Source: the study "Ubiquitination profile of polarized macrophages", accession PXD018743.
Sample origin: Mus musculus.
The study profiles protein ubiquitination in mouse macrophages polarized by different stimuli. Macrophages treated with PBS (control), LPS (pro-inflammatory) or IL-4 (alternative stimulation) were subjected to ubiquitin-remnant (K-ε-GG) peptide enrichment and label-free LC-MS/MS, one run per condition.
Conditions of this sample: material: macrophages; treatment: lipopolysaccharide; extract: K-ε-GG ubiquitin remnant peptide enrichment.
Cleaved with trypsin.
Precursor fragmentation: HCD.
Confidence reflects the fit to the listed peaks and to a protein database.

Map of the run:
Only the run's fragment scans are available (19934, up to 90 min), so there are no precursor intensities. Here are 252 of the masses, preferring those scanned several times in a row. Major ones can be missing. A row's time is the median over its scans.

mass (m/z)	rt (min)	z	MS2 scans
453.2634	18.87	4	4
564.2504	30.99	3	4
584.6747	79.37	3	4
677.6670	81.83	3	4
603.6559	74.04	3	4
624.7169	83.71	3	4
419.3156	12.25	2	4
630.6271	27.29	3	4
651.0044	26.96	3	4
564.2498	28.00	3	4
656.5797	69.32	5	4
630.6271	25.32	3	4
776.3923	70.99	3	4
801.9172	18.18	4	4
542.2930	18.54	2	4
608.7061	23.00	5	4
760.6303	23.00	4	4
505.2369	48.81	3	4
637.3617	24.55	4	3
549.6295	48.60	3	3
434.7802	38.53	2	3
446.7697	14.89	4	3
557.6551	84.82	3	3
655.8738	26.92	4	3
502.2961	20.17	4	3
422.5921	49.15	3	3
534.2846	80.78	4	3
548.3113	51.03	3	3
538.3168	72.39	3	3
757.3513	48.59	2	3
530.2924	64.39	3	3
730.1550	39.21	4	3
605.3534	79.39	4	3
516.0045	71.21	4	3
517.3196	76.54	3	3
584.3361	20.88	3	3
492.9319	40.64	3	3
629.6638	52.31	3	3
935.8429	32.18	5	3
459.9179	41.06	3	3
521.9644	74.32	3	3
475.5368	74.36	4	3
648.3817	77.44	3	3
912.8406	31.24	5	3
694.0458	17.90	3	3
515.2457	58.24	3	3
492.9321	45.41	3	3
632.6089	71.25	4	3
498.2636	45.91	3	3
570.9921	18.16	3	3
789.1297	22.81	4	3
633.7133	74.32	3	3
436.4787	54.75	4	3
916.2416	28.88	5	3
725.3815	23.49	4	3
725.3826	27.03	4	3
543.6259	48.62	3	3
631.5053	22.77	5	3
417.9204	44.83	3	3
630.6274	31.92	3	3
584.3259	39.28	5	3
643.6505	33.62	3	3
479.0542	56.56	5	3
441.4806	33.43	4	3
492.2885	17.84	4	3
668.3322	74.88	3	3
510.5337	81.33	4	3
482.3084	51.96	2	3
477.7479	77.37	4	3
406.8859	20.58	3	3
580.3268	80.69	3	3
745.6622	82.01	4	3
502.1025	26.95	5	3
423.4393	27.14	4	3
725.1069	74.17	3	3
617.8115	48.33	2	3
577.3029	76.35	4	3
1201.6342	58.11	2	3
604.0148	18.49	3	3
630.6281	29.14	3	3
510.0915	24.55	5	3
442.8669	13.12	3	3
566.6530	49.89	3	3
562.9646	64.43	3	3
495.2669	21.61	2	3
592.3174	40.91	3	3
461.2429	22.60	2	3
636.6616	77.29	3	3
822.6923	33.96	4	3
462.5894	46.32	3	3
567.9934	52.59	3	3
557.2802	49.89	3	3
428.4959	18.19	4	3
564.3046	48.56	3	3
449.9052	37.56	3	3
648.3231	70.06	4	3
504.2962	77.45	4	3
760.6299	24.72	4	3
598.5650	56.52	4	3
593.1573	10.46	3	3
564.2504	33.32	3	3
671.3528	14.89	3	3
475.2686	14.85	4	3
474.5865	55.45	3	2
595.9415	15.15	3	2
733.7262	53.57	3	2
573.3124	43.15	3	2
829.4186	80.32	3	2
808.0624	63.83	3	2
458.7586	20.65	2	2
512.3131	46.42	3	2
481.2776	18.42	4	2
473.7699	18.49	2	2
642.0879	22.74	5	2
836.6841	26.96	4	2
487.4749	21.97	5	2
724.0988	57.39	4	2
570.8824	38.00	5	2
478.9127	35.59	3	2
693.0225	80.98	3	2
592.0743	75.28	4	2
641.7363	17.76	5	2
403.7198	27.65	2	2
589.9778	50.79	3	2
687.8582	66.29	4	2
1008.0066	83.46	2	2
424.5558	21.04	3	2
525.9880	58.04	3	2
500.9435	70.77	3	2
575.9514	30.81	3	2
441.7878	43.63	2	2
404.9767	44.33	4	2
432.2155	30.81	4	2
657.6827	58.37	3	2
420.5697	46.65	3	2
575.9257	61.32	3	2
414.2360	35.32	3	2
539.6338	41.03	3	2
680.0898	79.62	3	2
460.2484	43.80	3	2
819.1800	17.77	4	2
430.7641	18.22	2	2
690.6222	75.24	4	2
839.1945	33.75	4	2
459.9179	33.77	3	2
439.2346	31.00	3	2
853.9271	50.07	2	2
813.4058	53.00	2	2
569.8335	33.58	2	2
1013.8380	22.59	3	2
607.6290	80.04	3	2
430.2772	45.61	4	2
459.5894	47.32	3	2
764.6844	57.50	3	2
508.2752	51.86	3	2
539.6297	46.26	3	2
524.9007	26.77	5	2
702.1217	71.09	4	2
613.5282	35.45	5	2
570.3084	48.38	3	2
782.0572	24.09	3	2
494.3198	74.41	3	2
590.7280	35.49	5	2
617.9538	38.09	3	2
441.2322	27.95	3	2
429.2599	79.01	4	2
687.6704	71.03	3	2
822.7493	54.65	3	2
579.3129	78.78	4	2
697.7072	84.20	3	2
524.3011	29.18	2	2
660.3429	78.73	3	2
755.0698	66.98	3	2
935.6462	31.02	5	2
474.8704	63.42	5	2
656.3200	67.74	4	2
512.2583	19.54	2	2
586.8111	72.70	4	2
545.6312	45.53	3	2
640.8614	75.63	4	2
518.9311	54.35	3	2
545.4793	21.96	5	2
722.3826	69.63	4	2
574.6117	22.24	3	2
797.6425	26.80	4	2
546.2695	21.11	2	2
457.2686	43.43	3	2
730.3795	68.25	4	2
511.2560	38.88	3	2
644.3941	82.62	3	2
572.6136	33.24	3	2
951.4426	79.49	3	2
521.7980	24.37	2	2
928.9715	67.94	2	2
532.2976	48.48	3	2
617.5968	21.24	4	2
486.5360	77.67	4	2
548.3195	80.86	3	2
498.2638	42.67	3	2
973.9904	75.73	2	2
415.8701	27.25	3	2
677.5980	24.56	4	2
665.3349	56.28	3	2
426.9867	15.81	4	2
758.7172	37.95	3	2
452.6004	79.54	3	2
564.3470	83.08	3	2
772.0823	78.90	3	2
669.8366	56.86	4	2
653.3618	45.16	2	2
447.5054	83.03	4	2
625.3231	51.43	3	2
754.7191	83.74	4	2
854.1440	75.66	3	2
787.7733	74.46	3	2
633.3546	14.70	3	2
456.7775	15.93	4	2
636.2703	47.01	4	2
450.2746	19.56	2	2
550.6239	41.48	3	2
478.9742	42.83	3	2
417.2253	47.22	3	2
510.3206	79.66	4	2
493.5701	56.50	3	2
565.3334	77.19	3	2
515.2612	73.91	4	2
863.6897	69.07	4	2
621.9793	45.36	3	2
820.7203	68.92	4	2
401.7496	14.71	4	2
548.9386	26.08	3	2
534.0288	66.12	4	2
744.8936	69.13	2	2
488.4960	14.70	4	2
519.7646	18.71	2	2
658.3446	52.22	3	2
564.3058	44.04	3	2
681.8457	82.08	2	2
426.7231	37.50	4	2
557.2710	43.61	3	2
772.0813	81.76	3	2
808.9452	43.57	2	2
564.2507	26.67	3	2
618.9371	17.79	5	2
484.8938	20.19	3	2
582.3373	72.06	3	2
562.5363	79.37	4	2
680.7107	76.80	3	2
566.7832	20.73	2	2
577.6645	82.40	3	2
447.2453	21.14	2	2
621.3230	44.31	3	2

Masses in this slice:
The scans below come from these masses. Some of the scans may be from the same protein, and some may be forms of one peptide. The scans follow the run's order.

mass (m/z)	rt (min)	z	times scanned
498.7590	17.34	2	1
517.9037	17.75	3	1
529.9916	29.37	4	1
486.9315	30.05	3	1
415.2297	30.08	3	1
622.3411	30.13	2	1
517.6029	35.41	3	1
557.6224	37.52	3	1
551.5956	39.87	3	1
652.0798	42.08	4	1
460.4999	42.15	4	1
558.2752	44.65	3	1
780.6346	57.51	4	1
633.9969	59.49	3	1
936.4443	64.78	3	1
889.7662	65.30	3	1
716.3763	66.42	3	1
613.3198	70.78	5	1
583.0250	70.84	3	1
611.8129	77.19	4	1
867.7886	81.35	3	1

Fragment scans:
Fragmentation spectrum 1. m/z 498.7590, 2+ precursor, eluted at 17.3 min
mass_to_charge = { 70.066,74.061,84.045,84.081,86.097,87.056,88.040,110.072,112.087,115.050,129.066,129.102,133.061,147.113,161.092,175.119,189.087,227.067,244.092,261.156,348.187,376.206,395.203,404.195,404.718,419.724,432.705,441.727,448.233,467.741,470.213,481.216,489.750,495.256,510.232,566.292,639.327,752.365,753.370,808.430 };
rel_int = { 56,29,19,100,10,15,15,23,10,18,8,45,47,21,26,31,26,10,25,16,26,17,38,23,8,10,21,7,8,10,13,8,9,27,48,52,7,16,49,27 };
What each peak is: y1 +K = 147.113; y2 +N = 261.156; y3 +S = 348.187; y4 +F = 495.256; y5 +A = 566.292; y6 +K[+114.0429] = 808.430; y6(2+) = 404.718; y7(2+) +S = 448.233; b2 +TS = 189.087; y1-18 = 129.102; a1 = 74.061; a2 = 161.092; precursor-18(2+) = 489.750; immonium K-17 = 84.081; immonium N = 87.056
Putative peptide: TSK[+114.0429]AFSNK
Match probability: 99%
Not ruled out: n/a
Protein: Exportin-T (Xpot, Q9CRT8)

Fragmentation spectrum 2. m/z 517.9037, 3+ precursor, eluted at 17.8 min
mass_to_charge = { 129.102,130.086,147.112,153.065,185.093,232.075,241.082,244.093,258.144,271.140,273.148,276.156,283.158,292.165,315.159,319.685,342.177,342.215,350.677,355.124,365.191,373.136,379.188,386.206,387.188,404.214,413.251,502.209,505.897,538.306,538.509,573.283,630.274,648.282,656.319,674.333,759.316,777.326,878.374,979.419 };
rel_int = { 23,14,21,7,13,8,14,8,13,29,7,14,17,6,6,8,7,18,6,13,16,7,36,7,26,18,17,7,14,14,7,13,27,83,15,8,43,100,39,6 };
What each peak is: y1 +K = 147.112; y2 +E = 276.156; y3 +Q = 404.214; y5 +ED = 648.282; y6 +E = 777.326; y7 +T = 878.374; y8 +T = 979.419; b2 +VK[+114.0429] = 342.215; b3 +A = 413.251; b4 +C[+57.0215] = 573.283; b5 +T = 674.333; y1-18 = 129.102; y1-17 = 130.086; y2-18 = 258.144; y3-18 = 386.206; y3-17 = 387.188; y4-17 = 502.209; y5-18 = 630.274; y6-18 = 759.316; b5-18 = 656.319; b6-18(2+) = 379.188; int AC[+57.0215] = 232.075; int DQ = 244.093; int EDQ-18 = 355.124; int EDQ = 373.136
Putative peptide: VK[+114.0429]AC[+57.0215]TTEEDQEK
Match probability: 99%
Not ruled out: n/a
Protein: GMP synthase [glutamine-hydrolyzing] (Gmps, Q3THK7)

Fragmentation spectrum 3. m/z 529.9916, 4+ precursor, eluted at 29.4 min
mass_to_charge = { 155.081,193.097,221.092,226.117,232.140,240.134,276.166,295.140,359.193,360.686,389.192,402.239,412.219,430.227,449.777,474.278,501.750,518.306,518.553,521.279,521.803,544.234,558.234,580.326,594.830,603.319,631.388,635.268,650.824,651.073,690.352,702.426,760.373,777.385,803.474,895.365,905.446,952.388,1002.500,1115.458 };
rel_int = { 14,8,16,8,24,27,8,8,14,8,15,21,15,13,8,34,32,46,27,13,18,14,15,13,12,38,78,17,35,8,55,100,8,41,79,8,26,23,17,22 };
What each peak is: y2 +GR = 232.140; y3 +K[+114.0429] = 474.278; y4 +E = 603.319; y5 +S = 690.352; y6 +S = 777.385; y6(2+) = 389.192; y8 +GA = 905.446; y9 +P = 1002.500; y9(2+) = 501.750; b2 +YG = 221.092; b11 = 1115.458; b11(2+) = 558.234; b13(2+) +PG = 635.268; a2 = 193.097; int PGA = 226.117
Putative peptide: YGC[+57.0215]EGPSHGGLPGASSEK[+114.0429]GR
Match probability: 90%
Not ruled out: n/a
Protein: Nuclear factor NF-kappa-B p100 subunit (Nfkb2, Q9WTK5)

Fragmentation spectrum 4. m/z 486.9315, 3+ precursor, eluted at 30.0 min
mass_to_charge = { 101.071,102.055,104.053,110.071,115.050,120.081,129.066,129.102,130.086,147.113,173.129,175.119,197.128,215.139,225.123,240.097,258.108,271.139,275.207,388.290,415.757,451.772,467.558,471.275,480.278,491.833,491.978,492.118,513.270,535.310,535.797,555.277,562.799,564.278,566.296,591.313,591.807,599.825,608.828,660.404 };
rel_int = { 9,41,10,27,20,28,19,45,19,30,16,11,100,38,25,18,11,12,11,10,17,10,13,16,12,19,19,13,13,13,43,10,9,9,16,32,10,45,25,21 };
What each peak is: y1 +K = 147.113; y2 +K = 275.207; y3 +L = 388.290; y6(2+) +AK[+114.0429]E = 415.757; y7(2+) +E = 480.278; y9(2+) +EQ = 608.828; y1-18 = 129.102; y1-17 = 130.086; y7-18(2+) = 471.275; y8-17(2+) = 535.797; y9-18(2+) = 599.825; b2-18 = 225.123; a1 = 102.055; a2 = 215.139; immonium Q = 101.071
Putative peptide: ELEQEAK[+114.0429]ELKK
Match probability: 99%
Not ruled out: n/a
Protein: Nuclear factor NF-kappa-B p100 subunit (Nfkb2, Q9WTK5)

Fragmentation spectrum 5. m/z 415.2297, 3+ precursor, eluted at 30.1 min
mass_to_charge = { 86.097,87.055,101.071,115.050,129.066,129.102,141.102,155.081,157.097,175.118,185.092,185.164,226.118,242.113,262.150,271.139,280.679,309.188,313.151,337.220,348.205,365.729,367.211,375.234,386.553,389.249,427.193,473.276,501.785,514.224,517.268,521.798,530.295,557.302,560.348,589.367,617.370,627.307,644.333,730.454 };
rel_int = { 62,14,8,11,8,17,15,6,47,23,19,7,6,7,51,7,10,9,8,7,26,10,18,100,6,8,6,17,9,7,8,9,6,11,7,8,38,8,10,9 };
What each peak is: y1 +R = 175.118; y2 +S = 262.150; y3 +I = 375.234; y4 +K[+114.0429] = 617.370; y4(2+) = 309.188; y5 +L = 730.454; y5(2+) = 365.729; y8(2+) +ASN = 501.785; y9(2+) +G = 530.295; b2 +SP = 185.092; b3 +G = 242.113; b4 +A = 313.151; b6 +SN = 514.224; b7 +L = 627.307; a2 = 157.097; int GA-28 = 101.071; int GA = 129.066; int PG = 155.081; int PGA = 226.118; int PGASN = 427.193; int SNLK[+114.0429] = 557.302; immonium L/I = 86.097; immonium N = 87.055
Putative peptide: SPGASNLK[+114.0429]ISR
Match probability: 99%
Not ruled out: n/a
Protein: Nuclear factor NF-kappa-B p100 subunit (Nfkb2, Q9WTK5)

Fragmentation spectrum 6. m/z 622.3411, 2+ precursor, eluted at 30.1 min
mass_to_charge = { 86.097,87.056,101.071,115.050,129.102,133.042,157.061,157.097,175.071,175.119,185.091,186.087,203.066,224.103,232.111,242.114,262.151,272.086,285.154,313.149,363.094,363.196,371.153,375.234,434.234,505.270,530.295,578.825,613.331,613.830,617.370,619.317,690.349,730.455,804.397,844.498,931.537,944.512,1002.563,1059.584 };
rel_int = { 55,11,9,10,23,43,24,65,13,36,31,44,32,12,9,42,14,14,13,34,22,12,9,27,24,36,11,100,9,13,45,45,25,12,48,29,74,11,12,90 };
Same neutral mass as scan 5, in a different charge state and at about the same time. The peaks in common include scan 5's b3, b4, y1, y2, y3, y4, y5 and y9(2+).
What each peak is: y1 +R = 175.119; y2 +S = 262.151; y3 +I = 375.234; y4 +K[+114.0429] = 617.370; y5 +L = 730.455; y6 +N = 844.498; y7 +S = 931.537; y8 +A = 1002.563; y9 +G = 1059.584; y9(2+) = 530.295; y10(2+) +P = 578.825; b2 +SP = 185.091; b3 +G = 242.114; b4 +A = 313.149; b3-18 = 224.103; a2 = 157.097; a4 = 285.154; precursor-18(2+) = 613.331; precursor-17(2+) = 613.830; immonium L/I = 86.097; immonium N = 87.056
Putative peptide: SPGASNLK[+114.0429]ISR
Match probability: 99%
Not ruled out: n/a
Protein: Nuclear factor NF-kappa-B p100 subunit (Nfkb2, Q9WTK5)

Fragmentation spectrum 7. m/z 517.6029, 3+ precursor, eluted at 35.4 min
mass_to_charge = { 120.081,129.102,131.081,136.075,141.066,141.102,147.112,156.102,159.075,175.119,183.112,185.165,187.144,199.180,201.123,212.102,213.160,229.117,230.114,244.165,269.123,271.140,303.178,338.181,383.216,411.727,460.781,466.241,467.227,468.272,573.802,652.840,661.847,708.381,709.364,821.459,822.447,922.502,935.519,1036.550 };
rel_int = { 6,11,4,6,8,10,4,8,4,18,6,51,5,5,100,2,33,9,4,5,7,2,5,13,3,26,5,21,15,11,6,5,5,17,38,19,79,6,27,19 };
What each peak is: y1 +R = 175.119; y2 +Q = 303.178; y3 +Y = 466.241; y4 +K[+114.0429] = 708.381; y5 +L = 821.459; y6 +N = 935.519; y7 +T = 1036.550; y10(2+) +GTQ = 661.847; b2 +DI = 229.117; y8-18(2+) = 573.802; y10-18(2+) = 652.840; a2 = 201.123; int GT-28 = 131.081; int GT-18 = 141.066; int GT = 159.075; int TQ-18 = 212.102; int TQ = 230.114; immonium Y = 136.075
Putative peptide: DIGTQTNLK[+114.0429]YQR
Match probability: 99%
Not ruled out: n/a
Protein: Centrosome-associated protein ALMS1 (Alms1, Q8K4E0)

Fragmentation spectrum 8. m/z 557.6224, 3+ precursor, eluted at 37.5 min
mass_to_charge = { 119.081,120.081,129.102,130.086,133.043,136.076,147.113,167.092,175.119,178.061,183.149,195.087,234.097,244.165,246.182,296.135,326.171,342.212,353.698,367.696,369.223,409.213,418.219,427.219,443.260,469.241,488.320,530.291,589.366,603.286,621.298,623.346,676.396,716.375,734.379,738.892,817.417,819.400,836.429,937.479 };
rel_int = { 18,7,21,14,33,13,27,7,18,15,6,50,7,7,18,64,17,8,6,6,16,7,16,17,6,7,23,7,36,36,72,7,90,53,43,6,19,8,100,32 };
What each peak is: y1 +K = 147.113; y2 +V = 246.182; y3 +K[+114.0429] = 488.320; y4 +T = 589.366; y5 +S = 676.396; y6 +C[+57.0215] = 836.429; y7 +T = 937.479; y7(2+) = 469.241; y12(2+) = 738.892; b2 +GH = 195.087; b3 +T = 296.135; b6 +PLD = 621.298; b7 +L = 734.379; b7(2+) = 367.696; b8(2+) +T = 418.219; y1-18 = 129.102; y1-17 = 130.086; y6-17 = 819.400; b6-18 = 603.286; b7-18 = 716.375; b8-18 = 817.417; b8-18(2+) = 409.213; a2 = 167.092; int PLD = 326.171; int K[+114.0429]V = 342.212; int TPLD = 427.219; int TK[+114.0429]V = 443.260; int STK[+114.0429]V = 530.291; immonium C(cam) = 133.043
Putative peptide: GHTPLDLTC[+57.0215]STK[+114.0429]VK
Match probability: 99%
Not ruled out: n/a
Protein: Nuclear factor NF-kappa-B p100 subunit (Nfkb2, Q9WTK5)

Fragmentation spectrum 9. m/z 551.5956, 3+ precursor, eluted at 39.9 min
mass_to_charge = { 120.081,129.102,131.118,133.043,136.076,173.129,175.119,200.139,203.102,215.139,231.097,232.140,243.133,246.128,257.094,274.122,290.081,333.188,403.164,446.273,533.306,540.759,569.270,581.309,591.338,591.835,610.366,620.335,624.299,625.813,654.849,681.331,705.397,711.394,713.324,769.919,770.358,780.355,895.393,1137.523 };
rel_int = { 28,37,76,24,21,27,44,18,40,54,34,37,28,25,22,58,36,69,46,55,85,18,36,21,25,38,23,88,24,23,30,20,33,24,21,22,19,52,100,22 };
What each peak is: y1 +R = 175.119; y2 +G = 232.140; y3 +T = 333.188; y4 +L = 446.273; y5 +S = 533.306; y6 +S = 620.335; y8 +DC[+57.0215] = 895.393; y9 +K[+114.0429] = 1137.523; y9(2+) = 569.270; y10(2+) +L = 625.813; b2 +LC[+57.0215] = 274.122; b3 +E = 403.164; y11-18(2+) = 681.331; a2 = 246.128; int LT = 215.139; int EL = 243.133; int C[+57.0215]E = 290.081; immonium C(cam) = 133.043
Putative peptide: LC[+57.0215]ELK[+114.0429]DC[+57.0215]SSLTGR
Match probability: 99%
Not ruled out: n/a
Protein: Death domain-associated protein 6 (Daxx, O35613)

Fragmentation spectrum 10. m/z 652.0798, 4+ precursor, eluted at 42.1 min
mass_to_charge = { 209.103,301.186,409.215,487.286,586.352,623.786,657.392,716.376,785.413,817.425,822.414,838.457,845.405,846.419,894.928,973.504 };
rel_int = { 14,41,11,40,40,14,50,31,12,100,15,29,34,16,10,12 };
What each peak is: y3 +GPK = 301.186; y5 +SV = 487.286; y6 +V = 586.352; y7 +A = 657.392; y8 +C[+57.0215] = 817.425; y8(2+) = 409.215; y10 +GV = 973.504; b2 +AH = 209.103; b7 = 716.376; b15(2+) = 845.405; b16(2+) +V = 894.928
Putative peptide: AHAHSLVGK[+114.0429]QC[+57.0215]SELGVC[+57.0215]AVSVGPK
Match probability: 90%
Not ruled out: n/a
Protein: Nuclear factor NF-kappa-B p100 subunit (Nfkb2, Q9WTK5)

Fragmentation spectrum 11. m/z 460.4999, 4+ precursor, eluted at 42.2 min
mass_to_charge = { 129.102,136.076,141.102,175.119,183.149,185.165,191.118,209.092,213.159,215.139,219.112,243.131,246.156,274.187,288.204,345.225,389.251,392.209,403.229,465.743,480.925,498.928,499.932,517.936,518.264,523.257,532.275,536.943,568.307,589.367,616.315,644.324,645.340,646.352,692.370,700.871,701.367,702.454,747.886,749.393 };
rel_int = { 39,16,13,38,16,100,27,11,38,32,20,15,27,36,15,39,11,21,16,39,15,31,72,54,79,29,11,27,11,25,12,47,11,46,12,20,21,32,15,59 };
What each peak is: y1 +R = 175.119; y2 +V = 274.187; y3 +E = 403.229; y5 +KD = 646.352; y6(2+) +H = 392.209; y7(2+) +F = 465.743; y8(2+) +D = 523.257; y9(2+) +K[+114.0429] = 644.324; y10(2+) +L = 700.871; y11(2+) +P = 749.393; y11(3+) = 499.932; b2 +VI = 213.159; a2 = 185.165; int PLK[+114.0429]D = 568.307; y10(2+) M+1 = 701.367
Putative peptide: VIEPLK[+114.0429]DFHKDEVR
Match probability: 99%
Not ruled out: n/a
Protein: GMP synthase [glutamine-hydrolyzing] (Gmps, Q3THK7)

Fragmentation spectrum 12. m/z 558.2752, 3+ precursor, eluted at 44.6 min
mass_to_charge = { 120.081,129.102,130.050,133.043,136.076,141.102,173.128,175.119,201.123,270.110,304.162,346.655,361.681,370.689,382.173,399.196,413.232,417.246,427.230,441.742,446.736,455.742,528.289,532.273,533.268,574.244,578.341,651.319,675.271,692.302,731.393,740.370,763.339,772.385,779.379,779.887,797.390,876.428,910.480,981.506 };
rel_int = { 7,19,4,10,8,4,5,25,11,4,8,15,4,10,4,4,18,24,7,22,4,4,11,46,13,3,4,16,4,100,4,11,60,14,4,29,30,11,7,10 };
What each peak is: y1 +R = 175.119; y2 +E = 304.162; y3 +L = 417.246; y4 +D = 532.273; y5 +C[+57.0215] = 692.302; y5(2+) = 346.655; y6 +A = 763.339; y6(2+) = 382.173; y7 +L = 876.428; y11(2+) = 651.319; y12(2+) +K[+114.0429] = 772.385; b1 +[+42.0106]-S = 130.050; b3 +K[+114.0429]R = 528.289; b6 +PGD = 797.390; b6(2+) = 399.196; b7 +L = 910.480; b7(2+) = 455.742; b8 +A = 981.506; y5-17 = 675.271; b6-18 = 779.379; b7-18(2+) = 446.736; int PGD = 270.110; immonium C(cam) = 133.043
Putative peptide: [+42.0106]-SK[+114.0429]RPGDLAC[+57.0215]DLER
Match probability: 98%
Not ruled out: n/a
Protein: StAR-related lipid transfer protein 3 (Stard3, Q61542)

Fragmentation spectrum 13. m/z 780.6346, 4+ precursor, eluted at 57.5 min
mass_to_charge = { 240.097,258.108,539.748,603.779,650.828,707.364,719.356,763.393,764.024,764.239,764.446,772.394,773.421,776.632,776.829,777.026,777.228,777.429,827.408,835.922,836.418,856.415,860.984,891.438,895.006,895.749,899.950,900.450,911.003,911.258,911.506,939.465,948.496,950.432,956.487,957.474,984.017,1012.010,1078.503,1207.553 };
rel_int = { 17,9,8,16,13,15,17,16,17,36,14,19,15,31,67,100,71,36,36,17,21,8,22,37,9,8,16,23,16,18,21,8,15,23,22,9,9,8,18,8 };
What each peak is: nothing assigned
Putative peptide: none found

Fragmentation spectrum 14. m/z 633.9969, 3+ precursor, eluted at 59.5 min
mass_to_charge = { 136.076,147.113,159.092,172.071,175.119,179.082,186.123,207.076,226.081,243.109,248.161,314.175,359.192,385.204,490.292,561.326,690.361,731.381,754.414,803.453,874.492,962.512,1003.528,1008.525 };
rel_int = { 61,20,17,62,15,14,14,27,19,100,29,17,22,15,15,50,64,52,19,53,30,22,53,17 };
What each peak is: y1 +K = 147.113; y2 +T = 248.161; y4 +IE = 490.292; y5 +A = 561.326; y6 +E = 690.361; y7 +L = 803.453; y8 +A = 874.492; y9 +E = 1003.528; b2 +NG = 172.071; b3 +A = 243.109; b7(2+) = 385.204; y3-18 = 359.192; b3-17 = 226.081
Putative peptide: NGAVK[+114.0429]NAQEALEAIETK
Match probability: 99%
Not ruled out: n/a
Protein: Exportin-T (Xpot, Q9CRT8)

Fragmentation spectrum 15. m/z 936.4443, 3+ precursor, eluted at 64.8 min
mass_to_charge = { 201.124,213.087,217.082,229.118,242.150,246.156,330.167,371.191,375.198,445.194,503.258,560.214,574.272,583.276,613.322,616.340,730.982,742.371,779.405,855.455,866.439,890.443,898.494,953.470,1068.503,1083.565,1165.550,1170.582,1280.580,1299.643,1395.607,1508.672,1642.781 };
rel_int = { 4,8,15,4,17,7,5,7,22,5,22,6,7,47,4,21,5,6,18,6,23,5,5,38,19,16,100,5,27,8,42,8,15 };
What each peak is: y2 +AR = 246.156; y3 +E = 375.198; y4 +Q = 503.258; y5 +L = 616.340; y6 +Y = 779.405; y7 +S = 866.439; y8 +S = 953.470; y9 +D = 1068.503; y10 +P = 1165.550; y10(2+) = 583.276; y11 +D = 1280.580; y12 +D = 1395.607; y13 +L = 1508.672; b2 +LQ = 242.150; b3 +E = 371.191; b4 +K[+114.0429] = 613.322; b5 +E = 742.371; b6 +L = 855.455; b8 +DL = 1083.565; b10 +SE = 1299.643; b13 +LDD = 1642.781; y10-18(2+) = 574.272; int LS = 201.124; int DP = 213.087; int SE = 217.082; int LD = 229.118; int LSE = 330.167; int DLSE = 445.194
Putative peptide: LQEK[+114.0429]ELDLSELDDPDSSYLQEAR
Match probability: 99%
Not ruled out: n/a
Protein: Death domain-associated protein 6 (Daxx, O35613)

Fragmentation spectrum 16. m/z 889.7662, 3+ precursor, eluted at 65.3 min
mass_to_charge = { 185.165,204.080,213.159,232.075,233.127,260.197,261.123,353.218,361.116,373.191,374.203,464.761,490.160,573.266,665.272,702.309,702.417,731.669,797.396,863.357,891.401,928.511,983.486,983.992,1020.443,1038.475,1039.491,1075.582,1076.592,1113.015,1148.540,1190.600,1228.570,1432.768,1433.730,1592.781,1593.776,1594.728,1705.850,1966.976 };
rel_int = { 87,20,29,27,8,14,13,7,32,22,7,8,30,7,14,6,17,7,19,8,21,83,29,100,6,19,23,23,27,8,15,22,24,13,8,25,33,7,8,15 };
What each peak is: y2 +LK = 260.197; y6 = 702.417; y8 +PE = 928.511; y8(2+) = 464.761; y9 +F = 1075.582; y10 +D = 1190.600; y11 +K[+114.0429] = 1432.768; y12 +C[+57.0215] = 1592.781; y13 +I = 1705.850; y15(2+) +PY = 983.486; b2 +VI = 213.159; b3 +C[+57.0215] = 373.191; b5 +AE = 573.266; b6 +E = 702.309; y16-17(2+) = 1039.491; a2 = 185.165; int C[+57.0215]A-28 = 204.080; int C[+57.0215]A = 232.075; int PY-28 = 233.127; int PY = 261.123; int C[+57.0215]AE = 361.116; int C[+57.0215]AEE = 490.160; int C[+57.0215]K[+114.0429]DF = 665.272; int PYIC[+57.0215]K[+114.0429]D = 891.401; y9 M+1 = 1076.592; y12 M+1 = 1593.776
Putative peptide: VIC[+57.0215]AEEPYIC[+57.0215]K[+114.0429]DFPETNNILK
Match probability: 99%
Not ruled out: n/a
Protein: GMP synthase [glutamine-hydrolyzing] (Gmps, Q3THK7)

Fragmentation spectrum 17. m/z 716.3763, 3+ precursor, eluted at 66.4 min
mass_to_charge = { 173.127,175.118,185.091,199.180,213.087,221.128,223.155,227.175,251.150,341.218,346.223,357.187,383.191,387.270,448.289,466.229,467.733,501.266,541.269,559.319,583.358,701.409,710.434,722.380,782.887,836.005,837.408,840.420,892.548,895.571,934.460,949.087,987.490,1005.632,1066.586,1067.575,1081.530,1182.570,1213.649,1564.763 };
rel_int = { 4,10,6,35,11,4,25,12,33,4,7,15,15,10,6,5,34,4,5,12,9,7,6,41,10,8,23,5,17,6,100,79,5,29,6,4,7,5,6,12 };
What each peak is: y1 +R = 175.118; y3 +VL = 387.270; y5 +GD = 559.319; y6 +Y = 722.380; y7 +D = 837.408; y8 +P = 934.460; y8(2+) = 467.733; y9 +F = 1081.530; y9(2+) = 541.269; y10 +T = 1182.570; y14 = 1564.763; y14(2+) = 782.887; b2 +LI = 227.175; b3 +N = 341.218; b4 +K[+114.0429] = 583.358; b9 = 1066.586; b10 +F = 1213.649; a2 = 199.180; int PD-28 = 185.091; int PD = 213.087; int NK[+114.0429] = 357.187; int PGLD = 383.191
Putative peptide: LINK[+114.0429]PGLDTFPDYGDVLR
Match probability: 99%
Not ruled out: n/a
Protein: Death domain-associated protein 6 (Daxx, O35613)

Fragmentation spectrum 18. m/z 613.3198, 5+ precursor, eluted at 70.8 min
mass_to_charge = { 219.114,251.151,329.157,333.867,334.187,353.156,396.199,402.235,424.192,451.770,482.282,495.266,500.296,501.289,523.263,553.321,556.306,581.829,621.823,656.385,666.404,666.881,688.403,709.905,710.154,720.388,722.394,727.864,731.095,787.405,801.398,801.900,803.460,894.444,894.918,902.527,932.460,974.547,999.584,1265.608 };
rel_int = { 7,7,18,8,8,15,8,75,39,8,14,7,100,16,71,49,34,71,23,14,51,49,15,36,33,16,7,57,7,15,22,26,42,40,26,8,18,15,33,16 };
What each peak is: y4 = 482.282; y5 +A = 553.321; y6 +L = 666.404; y7 +H = 803.460; y7(2+) = 402.235; y8 +V = 902.527; y8(2+) = 451.770; y9 +P = 999.584; y9(2+) = 500.296; y9(3+) = 333.867; y10(2+) +Y = 581.829; y12(2+) +GL = 666.881; b4 = 353.156; b5 +A = 424.192; b6 +V = 523.263; b10 = 974.547; b11(2+) +H = 556.306; b12(2+) +M = 621.823; b14(2+) +PD = 727.864; b15(2+) +F = 801.398; y13-18(2+) = 722.394; a5 = 396.199; a6 = 495.266; int LH = 251.151; int PVH = 334.187; int PQILHM = 720.388; b15(2+) M+1 = 801.900
Putative peptide: SGAHAVPQILHMPDFEGLYPVHLAVHAR
Match probability: 99%
Not ruled out: n/a
Protein: Nuclear factor NF-kappa-B p100 subunit (Nfkb2, Q9WTK5)

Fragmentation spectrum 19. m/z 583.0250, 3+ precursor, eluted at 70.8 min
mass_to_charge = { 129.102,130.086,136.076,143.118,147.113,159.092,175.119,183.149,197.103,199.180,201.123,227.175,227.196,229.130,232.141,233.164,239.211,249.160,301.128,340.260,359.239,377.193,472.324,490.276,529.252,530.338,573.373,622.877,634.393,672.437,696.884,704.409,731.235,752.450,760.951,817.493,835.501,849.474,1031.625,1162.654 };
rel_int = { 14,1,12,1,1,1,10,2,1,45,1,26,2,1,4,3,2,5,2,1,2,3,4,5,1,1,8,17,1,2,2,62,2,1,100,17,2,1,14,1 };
What each peak is: y1 +R = 175.119; y3 +IA = 359.239; y4 +L = 472.324; y5 +T = 573.373; y6 +V = 672.437; y7 +Y = 835.501; y9 +PV = 1031.625; y11(2+) +GR = 622.877; y12(2+) +Y = 704.409; y13(2+) +I = 760.951; y14(2+) +L = 817.493; b2 +LL = 227.175; b3 +I = 340.260; y2-17 = 229.130; a2 = 199.180; int VT = 201.123; int YGR = 377.193; int IYGR = 490.276; immonium Y = 136.076
Putative peptide: LLIYGRPVYVTLIAR
Match probability: 99%
Not ruled out: n/a
Protein: Polyphosphoinositide phosphatase (Fig4, Q91WF7)

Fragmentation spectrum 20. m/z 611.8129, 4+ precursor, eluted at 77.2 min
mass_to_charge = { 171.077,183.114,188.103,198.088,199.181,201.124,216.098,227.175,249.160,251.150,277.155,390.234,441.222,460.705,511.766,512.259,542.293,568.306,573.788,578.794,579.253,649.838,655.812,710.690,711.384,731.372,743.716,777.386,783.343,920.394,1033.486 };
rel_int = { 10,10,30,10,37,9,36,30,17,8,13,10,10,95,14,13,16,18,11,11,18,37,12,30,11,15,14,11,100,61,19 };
What each peak is: y5 = 579.253; y7 +GF = 783.343; y8 +H = 920.394; y8(2+) = 460.705; y9 +I = 1033.486; y10(2+) +I = 573.788; y17(3+) = 710.690; y18(3+) +V = 743.716; b2 +NT = 216.098; b8(2+) = 511.766; b9(2+) +L = 568.306; b10(2+) +Y = 649.838; b2-18 = 198.088; a2 = 188.103; int TV-18 = 183.114; int LL-28 = 199.181; int TV = 201.124; int LL = 227.175; int LY-28 = 249.160; int IH = 251.150; int LY = 277.155
Putative peptide: NTVHRDWLLYIIHGFC[+57.0215]GQSK
Match probability: 99%
Not ruled out: n/a
Protein: Polyphosphoinositide phosphatase (Fig4, Q91WF7)

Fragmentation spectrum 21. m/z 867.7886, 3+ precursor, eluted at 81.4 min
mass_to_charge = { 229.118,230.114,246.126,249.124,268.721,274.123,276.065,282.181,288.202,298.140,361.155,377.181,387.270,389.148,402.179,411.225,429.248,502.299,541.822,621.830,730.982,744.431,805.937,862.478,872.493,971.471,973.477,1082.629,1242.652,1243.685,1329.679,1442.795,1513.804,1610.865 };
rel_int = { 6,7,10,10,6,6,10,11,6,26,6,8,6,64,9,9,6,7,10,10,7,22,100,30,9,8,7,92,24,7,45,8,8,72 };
What each peak is: y2 +LR = 288.202; y3 +V = 387.270; y4 +D = 502.299; y5 +K[+114.0429] = 744.431; y6 +Q = 872.493; y8 +PL = 1082.629; y8(2+) = 541.822; y9 +C[+57.0215] = 1242.652; y9(2+) = 621.830; y10 +S = 1329.679; y11 +L = 1442.795; y12 +A = 1513.804; y13 +P = 1610.865; y13(2+) = 805.937; y14(2+) +L = 862.478; b2 +LD = 229.118; b3 +C[+57.0215] = 389.148; b8-18 = 973.477; a3 = 361.155; int QT = 230.114; int C[+57.0215]L-28 = 246.126; int TF = 249.124; int C[+57.0215]L = 274.123; int DC[+57.0215] = 276.065; int LPA = 282.181; int QTF = 377.181; int C[+57.0215]LQ = 402.179; int FLPA = 429.248
Putative peptide: LDC[+57.0215]LQTFLPALSC[+57.0215]PLQK[+114.0429]DVLR
Match probability: 99%
Not ruled out: n/a
Protein: Exportin-T (Xpot, Q9CRT8)

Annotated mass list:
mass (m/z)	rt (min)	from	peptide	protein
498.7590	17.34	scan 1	TSK[+114.0429]AFSNK	Xpot
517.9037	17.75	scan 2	VK[+114.0429]AC[+57.0215]TTEEDQEK	Gmps
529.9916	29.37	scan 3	YGC[+57.0215]EGPSHGGLPGASSEK[+114.0429]GR	Nfkb2
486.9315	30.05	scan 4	ELEQEAK[+114.0429]ELKK	Nfkb2
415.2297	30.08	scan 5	SPGASNLK[+114.0429]ISR	Nfkb2
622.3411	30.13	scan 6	SPGASNLK[+114.0429]ISR	Nfkb2
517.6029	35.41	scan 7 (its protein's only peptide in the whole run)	DIGTQTNLK[+114.0429]YQR	Alms1 (rests on one peptide)
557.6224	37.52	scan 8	GHTPLDLTC[+57.0215]STK[+114.0429]VK	Nfkb2
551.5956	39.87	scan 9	LC[+57.0215]ELK[+114.0429]DC[+57.0215]SSLTGR	Daxx
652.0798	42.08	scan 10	AHAHSLVGK[+114.0429]QC[+57.0215]SELGVC[+57.0215]AVSVGPK	Nfkb2
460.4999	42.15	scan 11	VIEPLK[+114.0429]DFHKDEVR	Gmps
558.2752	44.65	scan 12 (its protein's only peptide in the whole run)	[+42.0106]-SK[+114.0429]RPGDLAC[+57.0215]DLER	Stard3 (rests on one peptide)
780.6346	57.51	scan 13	no label	-
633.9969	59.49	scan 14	NGAVK[+114.0429]NAQEALEAIETK	Xpot
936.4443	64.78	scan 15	LQEK[+114.0429]ELDLSELDDPDSSYLQEAR	Daxx
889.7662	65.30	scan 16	VIC[+57.0215]AEEPYIC[+57.0215]K[+114.0429]DFPETNNILK	Gmps
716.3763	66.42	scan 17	LINK[+114.0429]PGLDTFPDYGDVLR	Daxx
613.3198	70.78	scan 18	SGAHAVPQILHMPDFEGLYPVHLAVHAR	Nfkb2
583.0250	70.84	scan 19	LLIYGRPVYVTLIAR	Fig4
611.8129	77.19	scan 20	NTVHRDWLLYIIHGFC[+57.0215]GQSK	Fig4
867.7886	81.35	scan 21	LDC[+57.0215]LQTFLPALSC[+57.0215]PLQK[+114.0429]DVLR	Xpot

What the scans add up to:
- Scans 1, 14 and 21: 3 peptides of Exportin-T (Xpot, Q9CRT8). These scans cover residues 313-329, 662-669 and 682-702 of its 963 residues.
- Scans 2, 11 and 16: 3 peptides of GMP synthase [glutamine-hydrolyzing] (Gmps, Q3THK7). These scans cover residues 407-420, 447-467 and 486-497 of its 693 residues.
- Scans 3, 4, 5, 6, 8, 10 and 18: 6 peptides of Nuclear factor NF-kappa-B p100 subunit (Nfkb2, Q9WTK5). These scans cover residues 55-74, 104-127, 173-183, 222-232, 584-611 and 730-743 of its 899 residues.
- Scans 9, 15 and 17: 3 peptides of Death domain-associated protein 6 (Daxx, O35613). These scans cover residues 211-233, 245-257 and 280-297 of its 739 residues.
- Scans 19 and 20: 2 peptides of Polyphosphoinositide phosphatase (Fig4, Q91WF7). These scans cover residues 240-274 of its 907 residues.